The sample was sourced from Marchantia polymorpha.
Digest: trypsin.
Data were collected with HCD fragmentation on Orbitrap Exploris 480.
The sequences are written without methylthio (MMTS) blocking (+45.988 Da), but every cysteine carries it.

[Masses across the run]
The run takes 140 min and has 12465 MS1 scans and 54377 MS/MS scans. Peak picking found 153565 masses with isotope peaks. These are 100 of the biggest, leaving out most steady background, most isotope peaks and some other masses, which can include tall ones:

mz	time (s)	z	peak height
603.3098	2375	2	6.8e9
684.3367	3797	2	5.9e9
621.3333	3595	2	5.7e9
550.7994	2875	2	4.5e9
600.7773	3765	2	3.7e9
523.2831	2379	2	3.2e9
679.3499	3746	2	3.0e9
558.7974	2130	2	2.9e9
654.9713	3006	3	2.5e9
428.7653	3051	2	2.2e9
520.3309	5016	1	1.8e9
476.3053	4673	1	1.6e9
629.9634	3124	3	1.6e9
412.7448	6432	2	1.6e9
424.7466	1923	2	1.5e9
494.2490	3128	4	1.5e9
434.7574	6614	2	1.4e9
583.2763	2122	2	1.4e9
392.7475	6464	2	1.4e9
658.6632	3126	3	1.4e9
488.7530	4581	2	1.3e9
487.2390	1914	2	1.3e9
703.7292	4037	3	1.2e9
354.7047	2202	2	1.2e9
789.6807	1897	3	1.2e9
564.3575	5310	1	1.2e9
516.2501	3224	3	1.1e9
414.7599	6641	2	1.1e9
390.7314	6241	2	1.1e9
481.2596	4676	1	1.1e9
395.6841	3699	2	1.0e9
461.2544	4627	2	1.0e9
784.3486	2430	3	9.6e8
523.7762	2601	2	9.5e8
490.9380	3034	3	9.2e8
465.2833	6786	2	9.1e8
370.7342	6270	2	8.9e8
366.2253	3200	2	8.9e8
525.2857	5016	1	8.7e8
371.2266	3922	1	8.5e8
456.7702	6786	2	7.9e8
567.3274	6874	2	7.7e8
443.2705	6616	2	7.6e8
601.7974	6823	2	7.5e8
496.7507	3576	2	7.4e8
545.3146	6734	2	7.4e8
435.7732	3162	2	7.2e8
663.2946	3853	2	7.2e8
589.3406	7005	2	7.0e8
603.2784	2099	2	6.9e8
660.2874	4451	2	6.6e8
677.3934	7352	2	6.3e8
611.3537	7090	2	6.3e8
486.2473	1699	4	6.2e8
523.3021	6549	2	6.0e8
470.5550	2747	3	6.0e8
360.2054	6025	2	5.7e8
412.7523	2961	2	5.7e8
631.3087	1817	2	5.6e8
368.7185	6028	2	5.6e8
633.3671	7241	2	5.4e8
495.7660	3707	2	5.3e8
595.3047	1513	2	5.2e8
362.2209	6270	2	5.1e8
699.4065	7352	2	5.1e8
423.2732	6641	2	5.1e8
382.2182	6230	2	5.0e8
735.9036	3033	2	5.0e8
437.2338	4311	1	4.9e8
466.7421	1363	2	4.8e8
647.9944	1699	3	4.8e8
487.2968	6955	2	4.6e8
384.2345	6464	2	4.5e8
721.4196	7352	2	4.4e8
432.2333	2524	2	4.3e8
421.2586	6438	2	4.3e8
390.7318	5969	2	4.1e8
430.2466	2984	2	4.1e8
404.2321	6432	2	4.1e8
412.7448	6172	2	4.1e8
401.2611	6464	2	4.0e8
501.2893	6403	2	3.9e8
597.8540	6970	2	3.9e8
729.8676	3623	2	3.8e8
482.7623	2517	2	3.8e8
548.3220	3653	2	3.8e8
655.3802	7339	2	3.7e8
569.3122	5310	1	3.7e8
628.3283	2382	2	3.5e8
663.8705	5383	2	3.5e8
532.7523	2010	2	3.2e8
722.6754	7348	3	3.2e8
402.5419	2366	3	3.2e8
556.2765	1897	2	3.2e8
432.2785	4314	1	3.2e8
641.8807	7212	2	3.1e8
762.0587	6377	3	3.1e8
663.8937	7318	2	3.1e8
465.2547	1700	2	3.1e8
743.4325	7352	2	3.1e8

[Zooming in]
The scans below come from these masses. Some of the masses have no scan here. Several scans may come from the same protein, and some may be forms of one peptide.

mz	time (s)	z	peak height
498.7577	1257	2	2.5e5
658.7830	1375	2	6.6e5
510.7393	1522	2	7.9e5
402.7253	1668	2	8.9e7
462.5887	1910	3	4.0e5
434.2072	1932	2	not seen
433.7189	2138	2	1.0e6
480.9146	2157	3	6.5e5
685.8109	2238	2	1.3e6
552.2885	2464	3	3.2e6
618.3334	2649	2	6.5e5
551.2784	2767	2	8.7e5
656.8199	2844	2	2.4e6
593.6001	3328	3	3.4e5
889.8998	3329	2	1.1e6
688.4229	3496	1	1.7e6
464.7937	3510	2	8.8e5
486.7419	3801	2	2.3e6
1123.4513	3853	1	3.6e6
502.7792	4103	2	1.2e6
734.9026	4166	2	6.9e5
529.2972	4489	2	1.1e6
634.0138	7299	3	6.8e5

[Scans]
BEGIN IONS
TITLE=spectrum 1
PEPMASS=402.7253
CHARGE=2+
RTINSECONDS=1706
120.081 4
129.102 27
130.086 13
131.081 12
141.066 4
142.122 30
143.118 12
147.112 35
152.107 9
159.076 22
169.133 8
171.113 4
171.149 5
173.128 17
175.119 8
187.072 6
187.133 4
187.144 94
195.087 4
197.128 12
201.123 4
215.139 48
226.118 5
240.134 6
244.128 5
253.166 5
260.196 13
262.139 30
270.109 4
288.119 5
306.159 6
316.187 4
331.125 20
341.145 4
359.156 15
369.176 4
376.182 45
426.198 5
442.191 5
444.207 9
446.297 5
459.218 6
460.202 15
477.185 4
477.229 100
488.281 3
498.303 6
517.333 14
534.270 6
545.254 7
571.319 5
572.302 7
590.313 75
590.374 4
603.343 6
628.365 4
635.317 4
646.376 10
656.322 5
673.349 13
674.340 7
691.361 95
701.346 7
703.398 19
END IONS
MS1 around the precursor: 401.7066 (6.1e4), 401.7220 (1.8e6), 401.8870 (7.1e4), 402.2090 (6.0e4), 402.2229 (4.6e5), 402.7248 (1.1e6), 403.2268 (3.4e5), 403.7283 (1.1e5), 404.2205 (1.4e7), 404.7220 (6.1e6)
Assignments: y1+ 147.112, y2+ 260.196, y4+ 446.297, y5+ 517.333, y6+ 646.376, y7+ 703.398, b2+ 159.076, b3+ 288.119, b4+ 359.156, b6+ 545.254, y1-H2O+ 129.102, y1-NH3+ 130.086, y4-NH3++ 215.139, y6-H2O+ 628.365, b2-H2O+ 141.066, b3-H2O+ 270.109, b4-H2O+ 341.145, a2+ 131.081
Peptide call: TGEASVLK (prob. 0.95)
Source protein: C-terminal of Roc (COR) domain-containing protein (AXG93_1865s1360, A0A176WGA1)
Further peaks fit a co-eluting peptide: ITITNDK [z=2] - y2+ 262.139, y3+ 376.182, y4+ 477.229, y5+ 590.313, y6+ 691.361

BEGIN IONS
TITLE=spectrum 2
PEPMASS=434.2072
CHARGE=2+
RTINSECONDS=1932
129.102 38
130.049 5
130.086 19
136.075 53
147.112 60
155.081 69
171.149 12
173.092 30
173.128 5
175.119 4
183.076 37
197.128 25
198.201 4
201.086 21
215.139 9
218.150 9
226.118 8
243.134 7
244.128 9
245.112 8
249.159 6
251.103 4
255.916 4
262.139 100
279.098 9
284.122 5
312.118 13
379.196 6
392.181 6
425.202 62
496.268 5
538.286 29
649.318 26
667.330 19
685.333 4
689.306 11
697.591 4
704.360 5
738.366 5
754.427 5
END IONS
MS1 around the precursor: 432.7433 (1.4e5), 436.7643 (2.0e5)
Assignments: y1+ 147.112, y2+ 262.139, y3+ 425.202, y4+ 538.286, y5+ 667.330, y6+ 738.366, b2+ 201.086, y1-H2O+ 129.102, y1-NH3+ 130.086, y2-H2O+ 244.128, y2-NH3+ 245.112, y5-H2O+ 649.318, b2-H2O+ 183.076, b3-H2O+ 312.118, a2+ 173.092, int EL-CO 215.139, int EL 243.134, int YD-CO 251.103, int YD 279.098, int LYD 392.181, Imm-Y 136.075
Peptide call: EAELYDK (prob. 0.99)
Source protein: Flavin-containing monooxygenase (MARPO_0122s0026, A0A2R6W9R8)

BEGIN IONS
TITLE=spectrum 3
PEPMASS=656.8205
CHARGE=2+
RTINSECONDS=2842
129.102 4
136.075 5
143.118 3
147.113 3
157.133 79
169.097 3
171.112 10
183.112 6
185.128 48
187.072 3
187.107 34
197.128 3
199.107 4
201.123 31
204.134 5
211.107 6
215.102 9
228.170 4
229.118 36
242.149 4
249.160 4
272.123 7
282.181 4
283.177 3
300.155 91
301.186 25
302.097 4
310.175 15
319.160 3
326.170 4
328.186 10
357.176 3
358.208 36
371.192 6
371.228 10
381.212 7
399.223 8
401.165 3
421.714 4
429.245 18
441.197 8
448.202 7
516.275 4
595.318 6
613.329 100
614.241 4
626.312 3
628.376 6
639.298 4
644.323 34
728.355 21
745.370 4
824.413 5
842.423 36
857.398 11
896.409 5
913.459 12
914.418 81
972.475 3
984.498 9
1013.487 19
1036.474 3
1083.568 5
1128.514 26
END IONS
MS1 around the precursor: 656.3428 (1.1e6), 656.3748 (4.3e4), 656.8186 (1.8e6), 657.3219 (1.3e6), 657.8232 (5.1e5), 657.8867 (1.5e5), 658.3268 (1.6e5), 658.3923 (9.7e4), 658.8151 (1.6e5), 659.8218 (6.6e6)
Assignments: y1+ 147.113, y2+ 204.134, y3+ 301.186, y4+ 358.208, y5+ 429.245, y6+ 516.275, y7+ 613.329, y8+ 728.355, y9+ 857.398, y10+ 914.418, y11+ 1013.487, y12+ 1128.514, b2+ 185.128, b3+ 300.155, b4+ 399.223, y1-H2O+ 129.102, y2-NH3+ 187.107, y3-H2O+ 283.177, y7-H2O+ 595.318, y10-H2O+ 896.409, b4-H2O+ 381.212, a2+ 157.133, a4+ 371.228, int GE 187.072, int LD-CO 201.123, int DV 215.102, int LD 229.118, int DVG 272.123, int GED 302.097, int LDV 328.186, int DVGE 401.165
Peptide call: ALDVGEDPSAGPGK (prob. 0.99)
Source protein: Uncharacterized protein (AXG93_3084s1050, A0A176VMB7)

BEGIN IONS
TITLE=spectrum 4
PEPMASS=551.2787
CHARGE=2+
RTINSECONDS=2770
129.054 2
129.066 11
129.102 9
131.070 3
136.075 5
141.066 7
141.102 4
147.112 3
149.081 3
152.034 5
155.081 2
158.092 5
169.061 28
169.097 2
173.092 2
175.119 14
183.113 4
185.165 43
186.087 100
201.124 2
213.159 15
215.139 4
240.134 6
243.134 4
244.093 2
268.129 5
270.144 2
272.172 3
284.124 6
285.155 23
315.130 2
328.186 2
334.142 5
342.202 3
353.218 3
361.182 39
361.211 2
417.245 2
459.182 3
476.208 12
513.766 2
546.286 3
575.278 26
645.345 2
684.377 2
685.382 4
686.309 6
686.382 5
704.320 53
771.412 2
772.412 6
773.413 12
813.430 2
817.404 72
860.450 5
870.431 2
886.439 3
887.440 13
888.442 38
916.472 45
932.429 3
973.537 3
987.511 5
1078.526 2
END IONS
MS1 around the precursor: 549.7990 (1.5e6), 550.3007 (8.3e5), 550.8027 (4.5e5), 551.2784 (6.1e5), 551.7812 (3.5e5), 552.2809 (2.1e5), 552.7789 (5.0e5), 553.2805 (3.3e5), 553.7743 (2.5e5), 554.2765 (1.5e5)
Assignments: y1+ 175.119, y3+ 361.182, y4+ 476.208, y5+ 575.278, y6+ 704.320, y7+ 817.404, y8+ 916.472, b2+ 186.087, b3+ 285.155, y4-NH3+ 459.182, y6-H2O+ 686.309, y9-H2O++ 513.766, b2-NH3+ 169.061, b3-NH3+ 268.129, a2+ 158.092, int VL-CO 185.165, int VL 213.159, int LE-CO 215.139, int LE 243.134, int VLE 342.202
Peptide call: GQVLEVDGER (prob. 0.99)
Source protein: Vacuolar proton pump subunit B (AXG93_2396s1030, A0A176VED0)

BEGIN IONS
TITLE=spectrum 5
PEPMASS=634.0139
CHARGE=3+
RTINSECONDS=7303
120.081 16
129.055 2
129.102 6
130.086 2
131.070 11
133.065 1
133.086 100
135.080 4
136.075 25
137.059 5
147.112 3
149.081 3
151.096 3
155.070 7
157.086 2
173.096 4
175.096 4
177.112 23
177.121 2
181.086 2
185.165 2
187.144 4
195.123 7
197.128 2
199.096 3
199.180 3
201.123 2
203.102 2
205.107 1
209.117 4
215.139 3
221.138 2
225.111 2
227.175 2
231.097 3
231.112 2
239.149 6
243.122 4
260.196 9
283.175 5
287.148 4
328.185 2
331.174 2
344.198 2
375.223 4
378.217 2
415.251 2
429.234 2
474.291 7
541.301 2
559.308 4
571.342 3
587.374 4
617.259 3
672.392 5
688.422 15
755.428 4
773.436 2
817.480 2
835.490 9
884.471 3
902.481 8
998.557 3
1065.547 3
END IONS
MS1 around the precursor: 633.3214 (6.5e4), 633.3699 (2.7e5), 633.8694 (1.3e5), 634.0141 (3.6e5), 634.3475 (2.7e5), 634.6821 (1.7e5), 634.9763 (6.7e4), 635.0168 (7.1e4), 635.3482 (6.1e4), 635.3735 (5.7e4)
Assignments: y1+ 147.112, y2+ 260.196, y3+ 375.223, y4+ 474.291, y5+ 587.374, y6+ 688.422, y7+ 835.490, y8+ 998.557, b5+ 559.308, b6+ 672.392, b7+ 773.436, b8+ 902.481, b9+ 1065.547, y1-H2O+ 129.102, y1-NH3+ 130.086, y7-H2O+ 817.480, b5-H2O+ 541.301, b6-NH3++ 328.185, b7-H2O+ 755.428, b7-H2O++ 378.217, b8-H2O+ 884.471, int SLLT 415.251, int TIVD 429.234, Imm-F 120.081, Imm-Y 136.075
Peptide call: KTESLLTEYFTIVDLK (prob. 0.99)
Source protein: MI domain-containing protein (AXG93_960s1220, A0A176VG49)

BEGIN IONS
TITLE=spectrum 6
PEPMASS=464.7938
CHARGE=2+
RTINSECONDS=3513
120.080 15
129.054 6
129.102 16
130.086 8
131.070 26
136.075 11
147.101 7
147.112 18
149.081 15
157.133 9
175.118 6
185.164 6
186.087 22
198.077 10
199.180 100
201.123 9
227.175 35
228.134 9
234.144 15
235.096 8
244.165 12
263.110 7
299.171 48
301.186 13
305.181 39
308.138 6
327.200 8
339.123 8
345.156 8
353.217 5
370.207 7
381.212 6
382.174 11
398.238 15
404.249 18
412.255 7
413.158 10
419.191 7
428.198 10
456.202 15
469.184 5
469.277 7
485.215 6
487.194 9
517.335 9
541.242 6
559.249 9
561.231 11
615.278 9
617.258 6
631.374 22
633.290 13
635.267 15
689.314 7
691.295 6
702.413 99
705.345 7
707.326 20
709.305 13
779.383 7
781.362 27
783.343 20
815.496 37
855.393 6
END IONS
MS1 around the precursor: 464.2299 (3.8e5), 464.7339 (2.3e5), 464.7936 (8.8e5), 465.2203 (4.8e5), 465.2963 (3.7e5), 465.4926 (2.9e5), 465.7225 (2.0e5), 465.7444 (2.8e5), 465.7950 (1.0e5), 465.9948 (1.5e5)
Assignments: y1+ 147.112, y2+ 234.144, y3+ 305.181, y4+ 404.249, y5+ 517.335, y6+ 631.374, y7+ 702.413, y8+ 815.496, b2+ 227.175, b4+ 412.255, y1-H2O+ 129.102, y1-NH3+ 130.086, a2+ 199.180, int AN 186.087, int NL 228.134, int LAN 299.171, int NLV 327.200, int ANLV 398.238
Peptide call: ILANLVASK (prob. 0.99)
Source protein: MI domain-containing protein (AXG93_960s1220, A0A176VG49)

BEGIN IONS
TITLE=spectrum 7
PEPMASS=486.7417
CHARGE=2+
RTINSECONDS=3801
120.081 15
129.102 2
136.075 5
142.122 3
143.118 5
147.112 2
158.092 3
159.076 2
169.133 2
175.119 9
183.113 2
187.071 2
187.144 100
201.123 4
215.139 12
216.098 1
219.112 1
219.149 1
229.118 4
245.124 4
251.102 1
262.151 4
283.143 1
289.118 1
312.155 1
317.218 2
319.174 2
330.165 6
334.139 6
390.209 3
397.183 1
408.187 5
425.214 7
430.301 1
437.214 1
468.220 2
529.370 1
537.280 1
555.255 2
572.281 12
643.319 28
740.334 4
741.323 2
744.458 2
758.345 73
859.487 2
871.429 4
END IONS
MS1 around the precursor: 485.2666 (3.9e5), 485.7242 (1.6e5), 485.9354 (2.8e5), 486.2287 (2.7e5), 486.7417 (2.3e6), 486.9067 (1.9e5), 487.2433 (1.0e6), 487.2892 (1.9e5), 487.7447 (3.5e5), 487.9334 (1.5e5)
Assignments: y1+ 175.119, y2+ 262.151, y3+ 425.214, y4+ 572.281, y5+ 643.319, y6+ 758.345, y7+ 871.429, b2+ 215.139, b3+ 330.165, y1-NH3+ 158.092, y2-NH3+ 245.124, y3-NH3+ 408.187, y4-NH3+ 555.255, y6-H2O+ 740.334, y6-NH3+ 741.323, b3-H2O+ 312.155, a2+ 187.144, int DA-CO 159.076, int DA 187.071, int AF 219.112, int YS 251.102, int DAF 334.139, Imm-F 120.081, Imm-Y 136.075
Peptide call: TLDAFYSR (prob. 0.99)
Source protein: Vacuolar proton pump subunit B (AXG93_2396s1030, A0A176VED0)
Further peaks fit a co-eluting peptide: LDSQVIGLK [z=2] - y1+ 147.112, b2+ 229.118, y3+ 317.218, y4+ 430.301, y5+ 529.370, y7+ 744.458, y8+ 859.487

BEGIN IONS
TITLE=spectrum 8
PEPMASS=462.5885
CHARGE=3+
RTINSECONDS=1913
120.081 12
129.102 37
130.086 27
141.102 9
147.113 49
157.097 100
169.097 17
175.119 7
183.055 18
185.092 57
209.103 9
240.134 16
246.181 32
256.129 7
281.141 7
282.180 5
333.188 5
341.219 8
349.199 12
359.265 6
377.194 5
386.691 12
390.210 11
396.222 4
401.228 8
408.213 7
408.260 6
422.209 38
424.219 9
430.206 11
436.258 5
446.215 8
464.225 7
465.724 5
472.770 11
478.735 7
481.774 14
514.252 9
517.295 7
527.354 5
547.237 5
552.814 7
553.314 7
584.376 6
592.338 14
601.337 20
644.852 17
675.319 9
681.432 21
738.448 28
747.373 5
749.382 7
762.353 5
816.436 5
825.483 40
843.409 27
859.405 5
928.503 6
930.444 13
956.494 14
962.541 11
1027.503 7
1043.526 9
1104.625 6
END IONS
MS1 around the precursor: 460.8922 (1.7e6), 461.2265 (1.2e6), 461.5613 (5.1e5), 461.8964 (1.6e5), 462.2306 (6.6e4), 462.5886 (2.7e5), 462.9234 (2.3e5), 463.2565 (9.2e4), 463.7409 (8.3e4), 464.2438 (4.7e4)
Assignments: y1+ 147.113, y2+ 246.181, y3+ 359.265, y5+ 527.354, y6+ 584.376, y7+ 681.432, y7++ 341.219, y8+ 738.448, y9+ 825.483, y10+ 962.541, y10++ 481.774, y11++ 517.295, y12+ 1104.625, y12++ 552.814, y13++ 601.337, y13+++ 401.228, y14++ 644.852, b2+ 185.092, b5+ 424.219, b6++ 281.141, b10+ 859.405, b10++ 430.206, b11++ 478.735, b12+ 1027.503, b12++ 514.252, y1-H2O+ 129.102, y1-NH3+ 130.086, y10-H2O++ 472.770, y13-H2O++ 592.338, a2+ 157.097, a5+ 396.222, int PA-CO 141.102, int PA 169.097, int AH 209.103, int PAA 240.134, int SPA 256.129, int PAI 282.180, int PAAH 377.194, int PGPAI 436.258, int PAAHS 464.225, y12++ isotope 553.314
Peptide call: PSPAAHSGPGPAIVK (prob. 0.99)
Source protein: MI domain-containing protein (AXG93_960s1220, A0A176VG49)

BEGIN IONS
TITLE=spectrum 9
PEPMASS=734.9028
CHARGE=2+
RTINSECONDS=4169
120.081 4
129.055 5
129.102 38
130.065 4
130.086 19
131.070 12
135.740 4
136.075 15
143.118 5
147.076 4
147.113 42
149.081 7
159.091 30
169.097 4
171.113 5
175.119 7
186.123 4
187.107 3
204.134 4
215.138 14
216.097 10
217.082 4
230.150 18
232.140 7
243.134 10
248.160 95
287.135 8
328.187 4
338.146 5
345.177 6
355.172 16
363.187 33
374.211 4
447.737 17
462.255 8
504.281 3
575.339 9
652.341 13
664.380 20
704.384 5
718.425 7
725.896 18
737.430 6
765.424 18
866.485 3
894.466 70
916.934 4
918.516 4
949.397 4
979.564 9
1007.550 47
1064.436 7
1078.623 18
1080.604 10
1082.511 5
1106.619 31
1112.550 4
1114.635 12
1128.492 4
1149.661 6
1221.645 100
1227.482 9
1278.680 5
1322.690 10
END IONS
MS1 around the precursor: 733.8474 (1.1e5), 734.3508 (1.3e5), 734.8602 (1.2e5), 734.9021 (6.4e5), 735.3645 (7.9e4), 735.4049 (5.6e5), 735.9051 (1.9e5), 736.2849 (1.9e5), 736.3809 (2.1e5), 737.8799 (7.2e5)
Assignments: no assignments
Peptide call: no peptide assigned

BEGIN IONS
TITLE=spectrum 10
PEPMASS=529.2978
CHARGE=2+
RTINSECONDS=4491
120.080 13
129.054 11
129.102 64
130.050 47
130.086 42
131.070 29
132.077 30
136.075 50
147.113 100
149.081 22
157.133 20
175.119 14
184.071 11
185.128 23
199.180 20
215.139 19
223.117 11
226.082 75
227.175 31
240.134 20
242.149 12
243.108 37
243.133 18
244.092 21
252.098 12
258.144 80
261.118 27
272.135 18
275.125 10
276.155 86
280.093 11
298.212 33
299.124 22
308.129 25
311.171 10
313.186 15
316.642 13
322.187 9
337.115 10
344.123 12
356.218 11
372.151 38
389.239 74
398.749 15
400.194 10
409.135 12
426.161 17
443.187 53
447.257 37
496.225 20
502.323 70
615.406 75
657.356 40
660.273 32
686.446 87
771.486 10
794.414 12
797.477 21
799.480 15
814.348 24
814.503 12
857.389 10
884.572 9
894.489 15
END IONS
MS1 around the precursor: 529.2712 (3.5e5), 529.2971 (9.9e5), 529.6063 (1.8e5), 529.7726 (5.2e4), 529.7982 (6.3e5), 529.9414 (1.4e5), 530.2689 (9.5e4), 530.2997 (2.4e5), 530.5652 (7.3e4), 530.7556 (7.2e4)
Assignments: y1+ 147.113, y2+ 276.155, y3+ 389.239, y4+ 502.323, y5+ 615.406, y6+ 686.446, y7+ 814.503, b1+ 130.050, b2+ 244.092, b3+ 372.151, b4+ 443.187, y1-H2O+ 129.102, y1-NH3+ 130.086, y2-H2O+ 258.144, y7-NH3+ 797.477, y7-H2O++ 398.749, b2-H2O+ 226.082, b4-NH3+ 426.161, int AL-CO 157.133, int AL 185.128, int LL-CO 199.180, int IE-CO 215.139, int LL 227.175, int NQ 243.108, int IE 243.133, int ALL 298.212, int QAL 313.186, int LIE 356.218
Peptide call: (+42.01)-SNQALLIEK (prob. 0.99)
Source protein: PLAC8 family protein (Mp_3g01780, A0AAF6AWF3)

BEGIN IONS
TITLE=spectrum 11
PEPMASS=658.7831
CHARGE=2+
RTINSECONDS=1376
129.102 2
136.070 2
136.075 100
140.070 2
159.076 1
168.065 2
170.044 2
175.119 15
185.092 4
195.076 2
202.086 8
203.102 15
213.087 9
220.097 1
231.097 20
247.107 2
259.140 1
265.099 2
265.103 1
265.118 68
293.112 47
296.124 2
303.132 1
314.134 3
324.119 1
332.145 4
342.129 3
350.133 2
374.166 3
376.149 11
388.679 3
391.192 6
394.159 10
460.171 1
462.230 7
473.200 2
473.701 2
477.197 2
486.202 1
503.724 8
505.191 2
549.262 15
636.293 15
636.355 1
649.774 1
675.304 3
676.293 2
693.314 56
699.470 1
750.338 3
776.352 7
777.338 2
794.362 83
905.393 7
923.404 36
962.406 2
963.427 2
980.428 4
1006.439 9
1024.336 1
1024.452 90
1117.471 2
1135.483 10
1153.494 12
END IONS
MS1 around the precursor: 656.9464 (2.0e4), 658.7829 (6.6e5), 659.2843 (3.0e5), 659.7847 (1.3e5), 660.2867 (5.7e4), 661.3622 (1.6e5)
Assignments: y1+ 175.119, y3+ 391.192, y4+ 462.230, y5+ 549.262, y6+ 636.293, y7+ 693.314, y8+ 794.362, y9+ 923.404, y10+ 1024.452, y11+ 1153.494, b2+ 293.112, b3+ 394.159, y3-NH3+ 374.166, y7-H2O+ 675.304, y7-NH3+ 676.293, y8-H2O+ 776.352, y8-NH3+ 777.338, y8-H2O++ 388.679, y9-H2O+ 905.393, y10-H2O+ 1006.439, y10-H2O++ 503.724, y11-H2O+ 1135.483, b3-H2O+ 376.149, b4-H2O+ 505.191, a2+ 265.118, precursor-H2O++ 649.774, int TG 159.076, int ET-CO 203.102, int ET-H2O 213.087, int ET 231.097, int TET-H2O 314.134, int TET 332.145, Imm-Y 136.075
Peptide call: YETETGSSASER (prob. 0.99)
Source protein: DUF220 domain-containing protein (AXG93_2035s1670, A0A176VQW5)

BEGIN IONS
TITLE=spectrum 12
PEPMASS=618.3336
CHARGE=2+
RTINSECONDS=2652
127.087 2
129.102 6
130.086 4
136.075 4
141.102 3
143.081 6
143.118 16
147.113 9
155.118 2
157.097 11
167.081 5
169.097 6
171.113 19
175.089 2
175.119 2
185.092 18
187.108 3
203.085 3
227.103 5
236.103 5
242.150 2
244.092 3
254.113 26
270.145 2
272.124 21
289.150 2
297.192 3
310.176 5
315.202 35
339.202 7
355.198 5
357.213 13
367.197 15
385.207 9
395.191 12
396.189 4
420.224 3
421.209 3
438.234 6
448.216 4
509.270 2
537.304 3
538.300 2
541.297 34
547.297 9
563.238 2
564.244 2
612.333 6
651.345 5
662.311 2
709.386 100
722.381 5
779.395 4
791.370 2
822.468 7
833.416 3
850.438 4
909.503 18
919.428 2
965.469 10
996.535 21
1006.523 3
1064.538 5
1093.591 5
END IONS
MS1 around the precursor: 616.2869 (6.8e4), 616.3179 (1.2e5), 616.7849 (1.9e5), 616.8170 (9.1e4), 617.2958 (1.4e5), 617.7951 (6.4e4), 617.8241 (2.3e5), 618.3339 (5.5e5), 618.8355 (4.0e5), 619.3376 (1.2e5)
Assignments: y1+ 147.113, y3+ 315.202, y5+ 541.297, y6+ 612.333, y7+ 709.386, y7++ 355.198, y8+ 822.468, y9+ 909.503, y10+ 996.535, y11+ 1093.591, y11++ 547.297, b2+ 143.081, y1-H2O+ 129.102, y1-NH3+ 130.086, y3-H2O+ 297.192, b5-H2O+ 396.189, b6-H2O+ 509.270, int AP-CO 141.102, int PS-CO 157.097, int PS-H2O 167.081, int AP 169.097, int PS 185.092, int PE 227.103, int PSS-H2O 254.113, int PSS 272.124, int PAPE 395.191
Peptide call: AAPSSLPAPEPAK (prob. 0.99)
Source protein: MI domain-containing protein (AXG93_960s1220, A0A176VG49)
Further peaks fit a co-eluting peptide: VAVDQANVQYK [z=2] - b2+ 171.113, y2+ 310.176, b4+ 385.207, y3+ 438.234, y4+ 537.304, y5+ 651.345, y6+ 722.381, y7+ 850.438, y8+ 965.469, y9+ 1064.538

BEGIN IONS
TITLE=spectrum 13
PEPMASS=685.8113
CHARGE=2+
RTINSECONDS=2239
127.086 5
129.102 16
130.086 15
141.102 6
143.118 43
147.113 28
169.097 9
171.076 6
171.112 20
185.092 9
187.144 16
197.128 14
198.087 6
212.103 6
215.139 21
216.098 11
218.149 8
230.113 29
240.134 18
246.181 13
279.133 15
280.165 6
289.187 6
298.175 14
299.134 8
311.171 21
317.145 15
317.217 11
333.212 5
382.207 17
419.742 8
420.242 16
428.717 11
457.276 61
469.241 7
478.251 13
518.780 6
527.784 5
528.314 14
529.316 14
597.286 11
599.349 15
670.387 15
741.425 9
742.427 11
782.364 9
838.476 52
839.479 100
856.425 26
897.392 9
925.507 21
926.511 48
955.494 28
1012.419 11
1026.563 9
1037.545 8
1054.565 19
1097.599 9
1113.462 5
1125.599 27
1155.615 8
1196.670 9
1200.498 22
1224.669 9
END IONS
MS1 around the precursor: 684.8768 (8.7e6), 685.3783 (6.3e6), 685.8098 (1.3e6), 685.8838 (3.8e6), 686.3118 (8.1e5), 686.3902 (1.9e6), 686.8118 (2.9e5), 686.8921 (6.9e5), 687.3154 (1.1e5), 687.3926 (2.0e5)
Assignments: y1+ 147.113, y5+ 597.286, y7+ 782.364, y8+ 897.392, y9+ 1012.419, y10+ 1113.462, y11+ 1200.498, b2+ 171.112, y1-H2O+ 129.102, y1-NH3+ 130.086, b3-H2O+ 240.134, a2+ 143.118
Peptide call: AVSTDDGQSFSEK (prob. 0.90)
Source protein: Uncharacterized protein (AXG93_3084s1050, A0A176VMB7)
Further peaks fit a co-eluting peptide: LTTQSPAAAAPAAAK [z=2] - b2+ 215.139, y2+ 218.149, y3+ 289.187, y5+ 457.276, y6+ 528.314, y7+ 599.349, y8+ 670.387, y9+ 741.425, y10+ 838.476, y11+ 925.507

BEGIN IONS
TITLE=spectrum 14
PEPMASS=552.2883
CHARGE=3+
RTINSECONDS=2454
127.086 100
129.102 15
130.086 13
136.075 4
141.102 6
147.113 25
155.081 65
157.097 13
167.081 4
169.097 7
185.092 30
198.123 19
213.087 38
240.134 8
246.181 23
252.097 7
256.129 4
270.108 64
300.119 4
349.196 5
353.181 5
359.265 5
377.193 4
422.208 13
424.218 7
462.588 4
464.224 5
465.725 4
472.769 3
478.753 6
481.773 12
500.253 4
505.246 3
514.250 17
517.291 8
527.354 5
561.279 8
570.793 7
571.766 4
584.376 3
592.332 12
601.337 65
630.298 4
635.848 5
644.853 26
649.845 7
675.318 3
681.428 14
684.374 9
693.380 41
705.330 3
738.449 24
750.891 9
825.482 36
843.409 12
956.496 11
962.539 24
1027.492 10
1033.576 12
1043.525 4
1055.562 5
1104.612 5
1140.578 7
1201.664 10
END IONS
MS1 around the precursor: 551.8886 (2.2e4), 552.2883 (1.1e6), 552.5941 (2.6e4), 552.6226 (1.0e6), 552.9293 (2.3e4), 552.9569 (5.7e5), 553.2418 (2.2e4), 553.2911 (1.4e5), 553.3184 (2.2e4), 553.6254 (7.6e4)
Compared with scan 8, the neutral mass is about 269.10 Da heavier. The peaks in common include scan 8's y8+, y9+, y10+, y10++, y11++, y12+, y13++ and y14++.
Assignments: y1+ 147.113, y2+ 246.181, y3+ 359.265, y5+ 527.354, y6+ 584.376, y7+ 681.428, y8+ 738.449, y9+ 825.482, y10+ 962.539, y10++ 481.773, y11+ 1033.576, y11++ 517.291, y12+ 1104.612, y13+ 1201.664, y13++ 601.337, y14++ 644.853, y15++ 693.380, y15+++ 462.588, y16++ 750.891, b2+ 155.081, b3+ 270.108, y1-H2O+ 129.102, y1-NH3+ 130.086, y10-H2O++ 472.769, y13-H2O++ 592.332, y14-H2O++ 635.848, y15-H2O++ 684.374, b3-H2O+ 252.097, a2+ 127.086, int PA-CO 141.102, int PS-CO 157.097, int PS-H2O 167.081, int PA 169.097, int PS 185.092, int PD 213.087, int PAA 240.134, int SPA 256.129, int DPS 300.119, int PSPA 353.181, int PAAH 377.193, int PSPAA 424.218, int PAAHS 464.224, int PSPAAH 561.279
Peptide call: GPDPSPAAHSGPGPAIVK (prob. 0.99)
Source protein: MI domain-containing protein (AXG93_960s1220, A0A176VG49)

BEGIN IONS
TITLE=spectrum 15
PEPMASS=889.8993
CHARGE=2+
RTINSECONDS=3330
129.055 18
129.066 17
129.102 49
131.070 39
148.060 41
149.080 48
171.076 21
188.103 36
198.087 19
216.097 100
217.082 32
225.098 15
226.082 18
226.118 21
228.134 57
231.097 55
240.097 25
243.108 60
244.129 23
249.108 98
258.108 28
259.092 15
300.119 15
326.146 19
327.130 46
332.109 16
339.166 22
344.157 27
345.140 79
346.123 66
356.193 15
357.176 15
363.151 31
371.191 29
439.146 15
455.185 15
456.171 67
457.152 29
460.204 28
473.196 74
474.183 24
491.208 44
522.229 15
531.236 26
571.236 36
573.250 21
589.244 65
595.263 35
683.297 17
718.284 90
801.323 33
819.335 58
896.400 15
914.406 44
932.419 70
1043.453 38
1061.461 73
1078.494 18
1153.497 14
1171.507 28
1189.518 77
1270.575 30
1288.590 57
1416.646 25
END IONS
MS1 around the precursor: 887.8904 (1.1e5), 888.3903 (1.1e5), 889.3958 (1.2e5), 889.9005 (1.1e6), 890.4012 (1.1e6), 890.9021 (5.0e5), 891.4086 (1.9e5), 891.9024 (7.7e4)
Assignments: y1+ 148.060, y2+ 249.108, y3+ 363.151, y4+ 491.208, b2+ 217.082, b3+ 332.109, b4+ 460.204, b5+ 589.244, b6+ 718.284, b7+ 819.335, b8+ 932.419, b9+ 1061.461, b9++ 531.236, b10+ 1189.518, b10++ 595.263, b11+ 1288.590, b12+ 1416.646, y2-H2O+ 231.097, y3-H2O+ 345.140, y3-NH3+ 346.123, y4-H2O+ 473.196, y4-NH3+ 474.183, y5-NH3+ 573.250, b5-H2O+ 571.236, b7-H2O+ 801.323, b8-H2O+ 914.406, b9-H2O+ 1043.453, b9-H2O++ 522.229, b10-H2O+ 1171.507, b11-H2O+ 1270.575, int NT-CO 188.103, int NT-H2O 198.087, int NT 216.097, int QV 228.134, int EQ-H2O 240.097, int QN 243.108, int DK 244.129, int EQ 258.108, int EE 259.092, int QNT-H2O 326.146, int EQV-H2O 339.166, int QNT 344.157, int QVQ 356.193, int EQV 357.176, int LEQ 371.191
Peptide call: TDDKEETLEQVQNTE (prob. 0.99)
Source protein: DUF220 domain-containing protein (AXG93_2035s1670, A0A176VQW5)

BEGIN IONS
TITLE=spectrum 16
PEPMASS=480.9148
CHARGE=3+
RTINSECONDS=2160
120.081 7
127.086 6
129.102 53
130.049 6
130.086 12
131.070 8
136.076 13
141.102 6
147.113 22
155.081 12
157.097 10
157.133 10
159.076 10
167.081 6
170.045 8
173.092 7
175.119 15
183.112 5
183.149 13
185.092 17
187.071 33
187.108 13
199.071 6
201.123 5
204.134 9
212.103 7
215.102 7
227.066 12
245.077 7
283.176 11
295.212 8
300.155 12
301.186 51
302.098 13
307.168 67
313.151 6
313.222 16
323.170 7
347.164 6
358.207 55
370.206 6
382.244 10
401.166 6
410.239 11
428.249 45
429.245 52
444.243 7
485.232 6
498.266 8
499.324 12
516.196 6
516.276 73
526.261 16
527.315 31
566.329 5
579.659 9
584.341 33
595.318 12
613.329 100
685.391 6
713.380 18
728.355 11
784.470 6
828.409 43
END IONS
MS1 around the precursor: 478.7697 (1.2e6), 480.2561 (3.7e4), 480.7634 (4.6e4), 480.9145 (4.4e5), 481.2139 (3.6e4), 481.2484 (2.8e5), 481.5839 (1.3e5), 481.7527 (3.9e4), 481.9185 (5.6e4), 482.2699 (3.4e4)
Against scan 3, the neutral mass is about 128.10 Da heavier. The peaks in common include that scan's y1+, y2+, y3+, y4+, y5+, y6+, y7+ and y8+. Moved by the same mass: scan 3's b2+ to 313.222 (b3+ here), b3+ to 428.249 (b4+ here), b4+ to 527.315 (b5+ here).
Assignments: y1+ 147.113, y2+ 204.134, y3+ 301.186, y4+ 358.207, y5+ 429.245, y6+ 516.276, y7+ 613.329, y7++ 307.168, y8+ 728.355, b3+ 313.222, b4+ 428.249, b5+ 527.315, b6+ 584.341, b7+ 713.380, b8+ 828.409, y1-H2O+ 129.102, y1-NH3+ 130.086, y2-NH3+ 187.108, y3-H2O+ 283.176, y6-H2O+ 498.266, y7-H2O+ 595.318, b2-NH3+ 183.112, b3-H2O+ 295.212, b4-H2O+ 410.239, b6-H2O+ 566.329, a5+ 499.324, int GP-CO 127.086, int GP 155.081, int VG 157.097, int SA 159.076, int PS-H2O 167.081, int PS 185.092, int GE 187.071, int GPG 212.103, int DV 215.102, int ED-H2O 227.066, int ED 245.077, int ALD 300.155, int GED 302.098, int PSAG 313.151, int DVGE 401.166
Peptide call: KALDVGEDPSAGPGK (prob. 0.99)
Source protein: Uncharacterized protein (AXG93_3084s1050, A0A176VMB7)

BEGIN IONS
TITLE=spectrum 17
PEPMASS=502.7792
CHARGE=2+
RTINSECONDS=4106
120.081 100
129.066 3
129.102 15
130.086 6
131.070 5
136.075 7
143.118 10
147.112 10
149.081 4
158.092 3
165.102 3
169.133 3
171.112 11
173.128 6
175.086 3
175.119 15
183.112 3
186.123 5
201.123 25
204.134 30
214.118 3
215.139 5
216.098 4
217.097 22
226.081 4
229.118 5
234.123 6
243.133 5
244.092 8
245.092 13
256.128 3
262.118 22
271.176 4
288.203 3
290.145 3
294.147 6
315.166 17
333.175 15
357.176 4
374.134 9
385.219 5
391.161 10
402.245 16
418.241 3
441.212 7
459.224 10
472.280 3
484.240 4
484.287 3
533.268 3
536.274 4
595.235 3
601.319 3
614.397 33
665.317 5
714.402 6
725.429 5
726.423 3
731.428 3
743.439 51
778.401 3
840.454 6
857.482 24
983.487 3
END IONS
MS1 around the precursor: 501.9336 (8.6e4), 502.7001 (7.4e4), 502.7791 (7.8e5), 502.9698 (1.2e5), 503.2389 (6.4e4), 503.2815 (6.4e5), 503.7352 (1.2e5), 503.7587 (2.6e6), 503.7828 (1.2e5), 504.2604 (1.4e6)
Assignments: y1+ 175.119, y2+ 288.203, y3+ 402.245, y5+ 614.397, y6+ 743.439, y7+ 857.482, b2+ 262.118, b3+ 391.161, y1-NH3+ 158.092, y2-NH3+ 271.176, y3-NH3+ 385.219, y4-NH3+ 484.287, y6-H2O+ 725.429, y7-NH3+ 840.454, b2-NH3+ 245.092, b3-NH3+ 374.134, a2+ 234.123, int VN-CO 186.123, int VN 214.118, int EI-CO 215.139, int NE-CO 216.098, int NE-H2O 226.081, int EI 243.133, int NE 244.092, int NEI 357.176, Imm-F 120.081
Peptide call: FNEIVNLR (prob. 0.99)
Source protein: Vacuolar proton pump subunit B (AXG93_2396s1030, A0A176VED0)

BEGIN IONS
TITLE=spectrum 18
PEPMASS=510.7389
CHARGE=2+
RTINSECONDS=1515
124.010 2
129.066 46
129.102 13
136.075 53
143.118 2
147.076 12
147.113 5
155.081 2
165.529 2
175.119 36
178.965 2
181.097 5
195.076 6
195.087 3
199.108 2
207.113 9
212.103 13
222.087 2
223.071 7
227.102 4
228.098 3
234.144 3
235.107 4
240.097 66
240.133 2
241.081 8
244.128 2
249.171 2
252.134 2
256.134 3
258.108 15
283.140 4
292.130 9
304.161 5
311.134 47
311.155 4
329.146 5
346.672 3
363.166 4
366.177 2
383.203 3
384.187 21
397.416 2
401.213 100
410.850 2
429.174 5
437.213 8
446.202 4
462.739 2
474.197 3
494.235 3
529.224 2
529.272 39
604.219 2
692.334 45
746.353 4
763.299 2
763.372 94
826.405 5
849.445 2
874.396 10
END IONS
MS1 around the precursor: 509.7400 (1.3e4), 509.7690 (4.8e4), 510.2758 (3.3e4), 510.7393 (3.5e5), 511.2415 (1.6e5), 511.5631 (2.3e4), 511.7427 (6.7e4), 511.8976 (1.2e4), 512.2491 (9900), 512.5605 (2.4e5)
Assignments: y1+ 175.119, y2+ 304.161, y3+ 401.213, y4+ 529.272, y5+ 692.334, y5++ 346.672, y6+ 763.372, b2+ 258.108, b3+ 329.146, y3-H2O+ 383.203, y3-NH3+ 384.187, y4-H2O++ 256.134, y6-NH3+ 746.353, y7-H2O++ 437.213, b2-H2O+ 240.097, b2-NH3+ 241.081, b3-H2O+ 311.134, b4-H2O+ 474.197, int PE-CO 199.108, int AY-CO 207.113, int PE 227.102, int AY 235.107, int YQ 292.130, int QAY 363.166, Imm-Y 136.075
Peptide call: EQAYQPER (prob. 0.99)
Source protein: MI domain-containing protein (AXG93_960s1220, A0A176VG49)

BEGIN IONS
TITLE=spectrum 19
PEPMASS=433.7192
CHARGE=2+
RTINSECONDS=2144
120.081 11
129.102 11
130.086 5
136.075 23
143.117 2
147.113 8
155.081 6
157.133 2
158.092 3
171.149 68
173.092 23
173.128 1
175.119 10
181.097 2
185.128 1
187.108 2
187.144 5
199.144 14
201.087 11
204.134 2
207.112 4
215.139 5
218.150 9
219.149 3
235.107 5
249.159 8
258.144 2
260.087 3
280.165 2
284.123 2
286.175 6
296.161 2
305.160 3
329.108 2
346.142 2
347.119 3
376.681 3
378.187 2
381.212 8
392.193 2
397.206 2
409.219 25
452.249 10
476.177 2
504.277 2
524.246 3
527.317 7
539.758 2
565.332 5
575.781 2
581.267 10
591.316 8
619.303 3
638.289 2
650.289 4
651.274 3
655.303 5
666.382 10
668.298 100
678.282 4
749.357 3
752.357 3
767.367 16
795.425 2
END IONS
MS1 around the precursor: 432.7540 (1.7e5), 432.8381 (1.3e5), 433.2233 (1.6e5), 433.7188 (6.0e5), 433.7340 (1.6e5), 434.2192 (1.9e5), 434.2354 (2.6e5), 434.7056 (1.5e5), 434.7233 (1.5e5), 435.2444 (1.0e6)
Assignments: y1+ 175.119, y3+ 409.219, y4+ 524.246, y5+ 581.267, y6+ 668.298, y7+ 767.367, b2+ 199.144, b3+ 286.175, y1-NH3+ 158.092, y2-NH3+ 305.160, y3-NH3+ 392.193, y6-H2O+ 650.289, y6-NH3+ 651.274, y7-H2O+ 749.357, a2+ 171.149, int VS 187.108, int SF-CO 207.112, int SF 235.107, int SGD 260.087, int SGDS 347.119, Imm-F 120.081
Peptide call: VVSGDSFR (prob. 0.99)
Source protein: MI domain-containing protein (AXG93_960s1220, A0A176VG49)

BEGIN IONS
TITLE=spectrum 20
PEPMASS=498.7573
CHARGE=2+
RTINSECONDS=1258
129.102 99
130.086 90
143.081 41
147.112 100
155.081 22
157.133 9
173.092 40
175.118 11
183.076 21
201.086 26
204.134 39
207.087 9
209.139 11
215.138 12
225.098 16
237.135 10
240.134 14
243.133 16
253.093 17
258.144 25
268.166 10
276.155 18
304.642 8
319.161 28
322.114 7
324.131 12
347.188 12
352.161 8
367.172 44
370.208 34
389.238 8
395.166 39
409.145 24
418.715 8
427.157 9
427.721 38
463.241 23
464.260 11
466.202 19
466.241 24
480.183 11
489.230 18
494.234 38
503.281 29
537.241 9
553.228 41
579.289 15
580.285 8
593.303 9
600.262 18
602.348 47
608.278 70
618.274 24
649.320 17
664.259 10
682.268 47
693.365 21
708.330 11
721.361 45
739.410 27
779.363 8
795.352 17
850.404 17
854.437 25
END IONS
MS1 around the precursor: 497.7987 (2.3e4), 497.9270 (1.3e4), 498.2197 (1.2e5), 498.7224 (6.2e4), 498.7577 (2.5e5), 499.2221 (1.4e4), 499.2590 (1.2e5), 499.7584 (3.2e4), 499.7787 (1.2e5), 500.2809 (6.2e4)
Assignments: y1+ 147.112, y2+ 276.155, y3+ 389.238, y4+ 503.281, y5+ 602.348, y6+ 739.410, y6++ 370.208, y7+ 854.437, y7++ 427.721, y8++ 463.241, b2+ 143.081, b4+ 395.166, b5+ 494.234, b6+ 608.278, b6++ 304.642, b7+ 721.361, b8+ 850.404, y1-H2O+ 129.102, y1-NH3+ 130.086, y2-H2O+ 258.144, y7-H2O++ 418.715, a4+ 367.172, a5+ 466.241, a6+ 580.285, a7+ 693.365, int HV-CO 209.139, int LE-CO 215.138, int DH-CO 225.098, int HV 237.135, int LE 243.133, int DH 253.093, int ADH 324.131, int DHV 352.161, int HVNL 464.260, int DHVN 466.202
Peptide call: AADHVNLEK (prob. 0.99)
Source protein: Ribosomal protein L13 (AXG93_2834s1080, A0A176WFI2)

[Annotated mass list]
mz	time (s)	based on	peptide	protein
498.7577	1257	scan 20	AADHVNLEK	Ribosomal protein L13 (A0A176WFI2)
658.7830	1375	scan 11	YETETGSSASER	DUF220 domain-containing protein (A0A176VQW5)
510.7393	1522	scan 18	EQAYQPER	MI domain-containing protein (A0A176VG49)
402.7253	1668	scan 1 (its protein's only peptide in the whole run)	TGEASVLK	C-terminal of Roc (COR) domain-containing protein (A0A176WGA1) (rests on one peptide)
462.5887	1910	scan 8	PSPAAHSGPGPAIVK	MI domain-containing protein (A0A176VG49)
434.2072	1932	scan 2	EAELYDK	Flavin-containing monooxygenase (A0A2R6W9R8)
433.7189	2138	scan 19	VVSGDSFR	MI domain-containing protein (A0A176VG49)
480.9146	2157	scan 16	KALDVGEDPSAGPGK	Uncharacterized protein (A0A176VMB7)
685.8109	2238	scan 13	AVSTDDGQSFSEK	Uncharacterized protein (A0A176VMB7)
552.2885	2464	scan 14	GPDPSPAAHSGPGPAIVK	MI domain-containing protein (A0A176VG49)
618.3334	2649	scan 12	AAPSSLPAPEPAK	MI domain-containing protein (A0A176VG49)
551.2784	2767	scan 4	GQVLEVDGER	Vacuolar proton pump subunit B (A0A176VED0)
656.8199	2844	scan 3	ALDVGEDPSAGPGK	Uncharacterized protein (A0A176VMB7)
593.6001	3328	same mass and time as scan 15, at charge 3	TDDKEETLEQVQNTE	DUF220 domain-containing protein (A0A176VQW5)
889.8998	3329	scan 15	TDDKEETLEQVQNTE	DUF220 domain-containing protein (A0A176VQW5)
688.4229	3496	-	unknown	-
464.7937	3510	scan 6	ILANLVASK	MI domain-containing protein (A0A176VG49)
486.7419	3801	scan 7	TLDAFYSR	Vacuolar proton pump subunit B (A0A176VED0)
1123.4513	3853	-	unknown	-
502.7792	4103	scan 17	FNEIVNLR	Vacuolar proton pump subunit B (A0A176VED0)
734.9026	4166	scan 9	unknown	-
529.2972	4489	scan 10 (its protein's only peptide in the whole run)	(+42.01)-SNQALLIEK	PLAC8 family protein (A0AAF6AWF3) (rests on one peptide)
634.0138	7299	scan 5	KTESLLTEYFTIVDLK	MI domain-containing protein (A0A176VG49)

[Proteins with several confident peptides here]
- Scans 3, 13 and 16: 3 peptides of Uncharacterized protein (AXG93_3084s1050, A0A176VMB7). These scans cover residues 162-174 and 208-222 of its 245 residues.
- Scans 4, 7 and 17: 3 peptides of Vacuolar proton pump subunit B (AXG93_2396s1030, A0A176VED0). These scans cover residues 46-53, 62-71 and 482-489 of its 493 residues.
- Scans 5, 6, 8, 12, 14, 18 and 19: 7 peptides of MI domain-containing protein (AXG93_960s1220, A0A176VG49). These scans cover residues 144-151, 210-227, 645-657, 681-696, 745-752 and 779-787 of its 890 residues.
- Scans 11 and 15: 2 peptides of DUF220 domain-containing protein (AXG93_2035s1670, A0A176VQW5). These scans cover residues 151-162 and 245-259 of its 259 residues.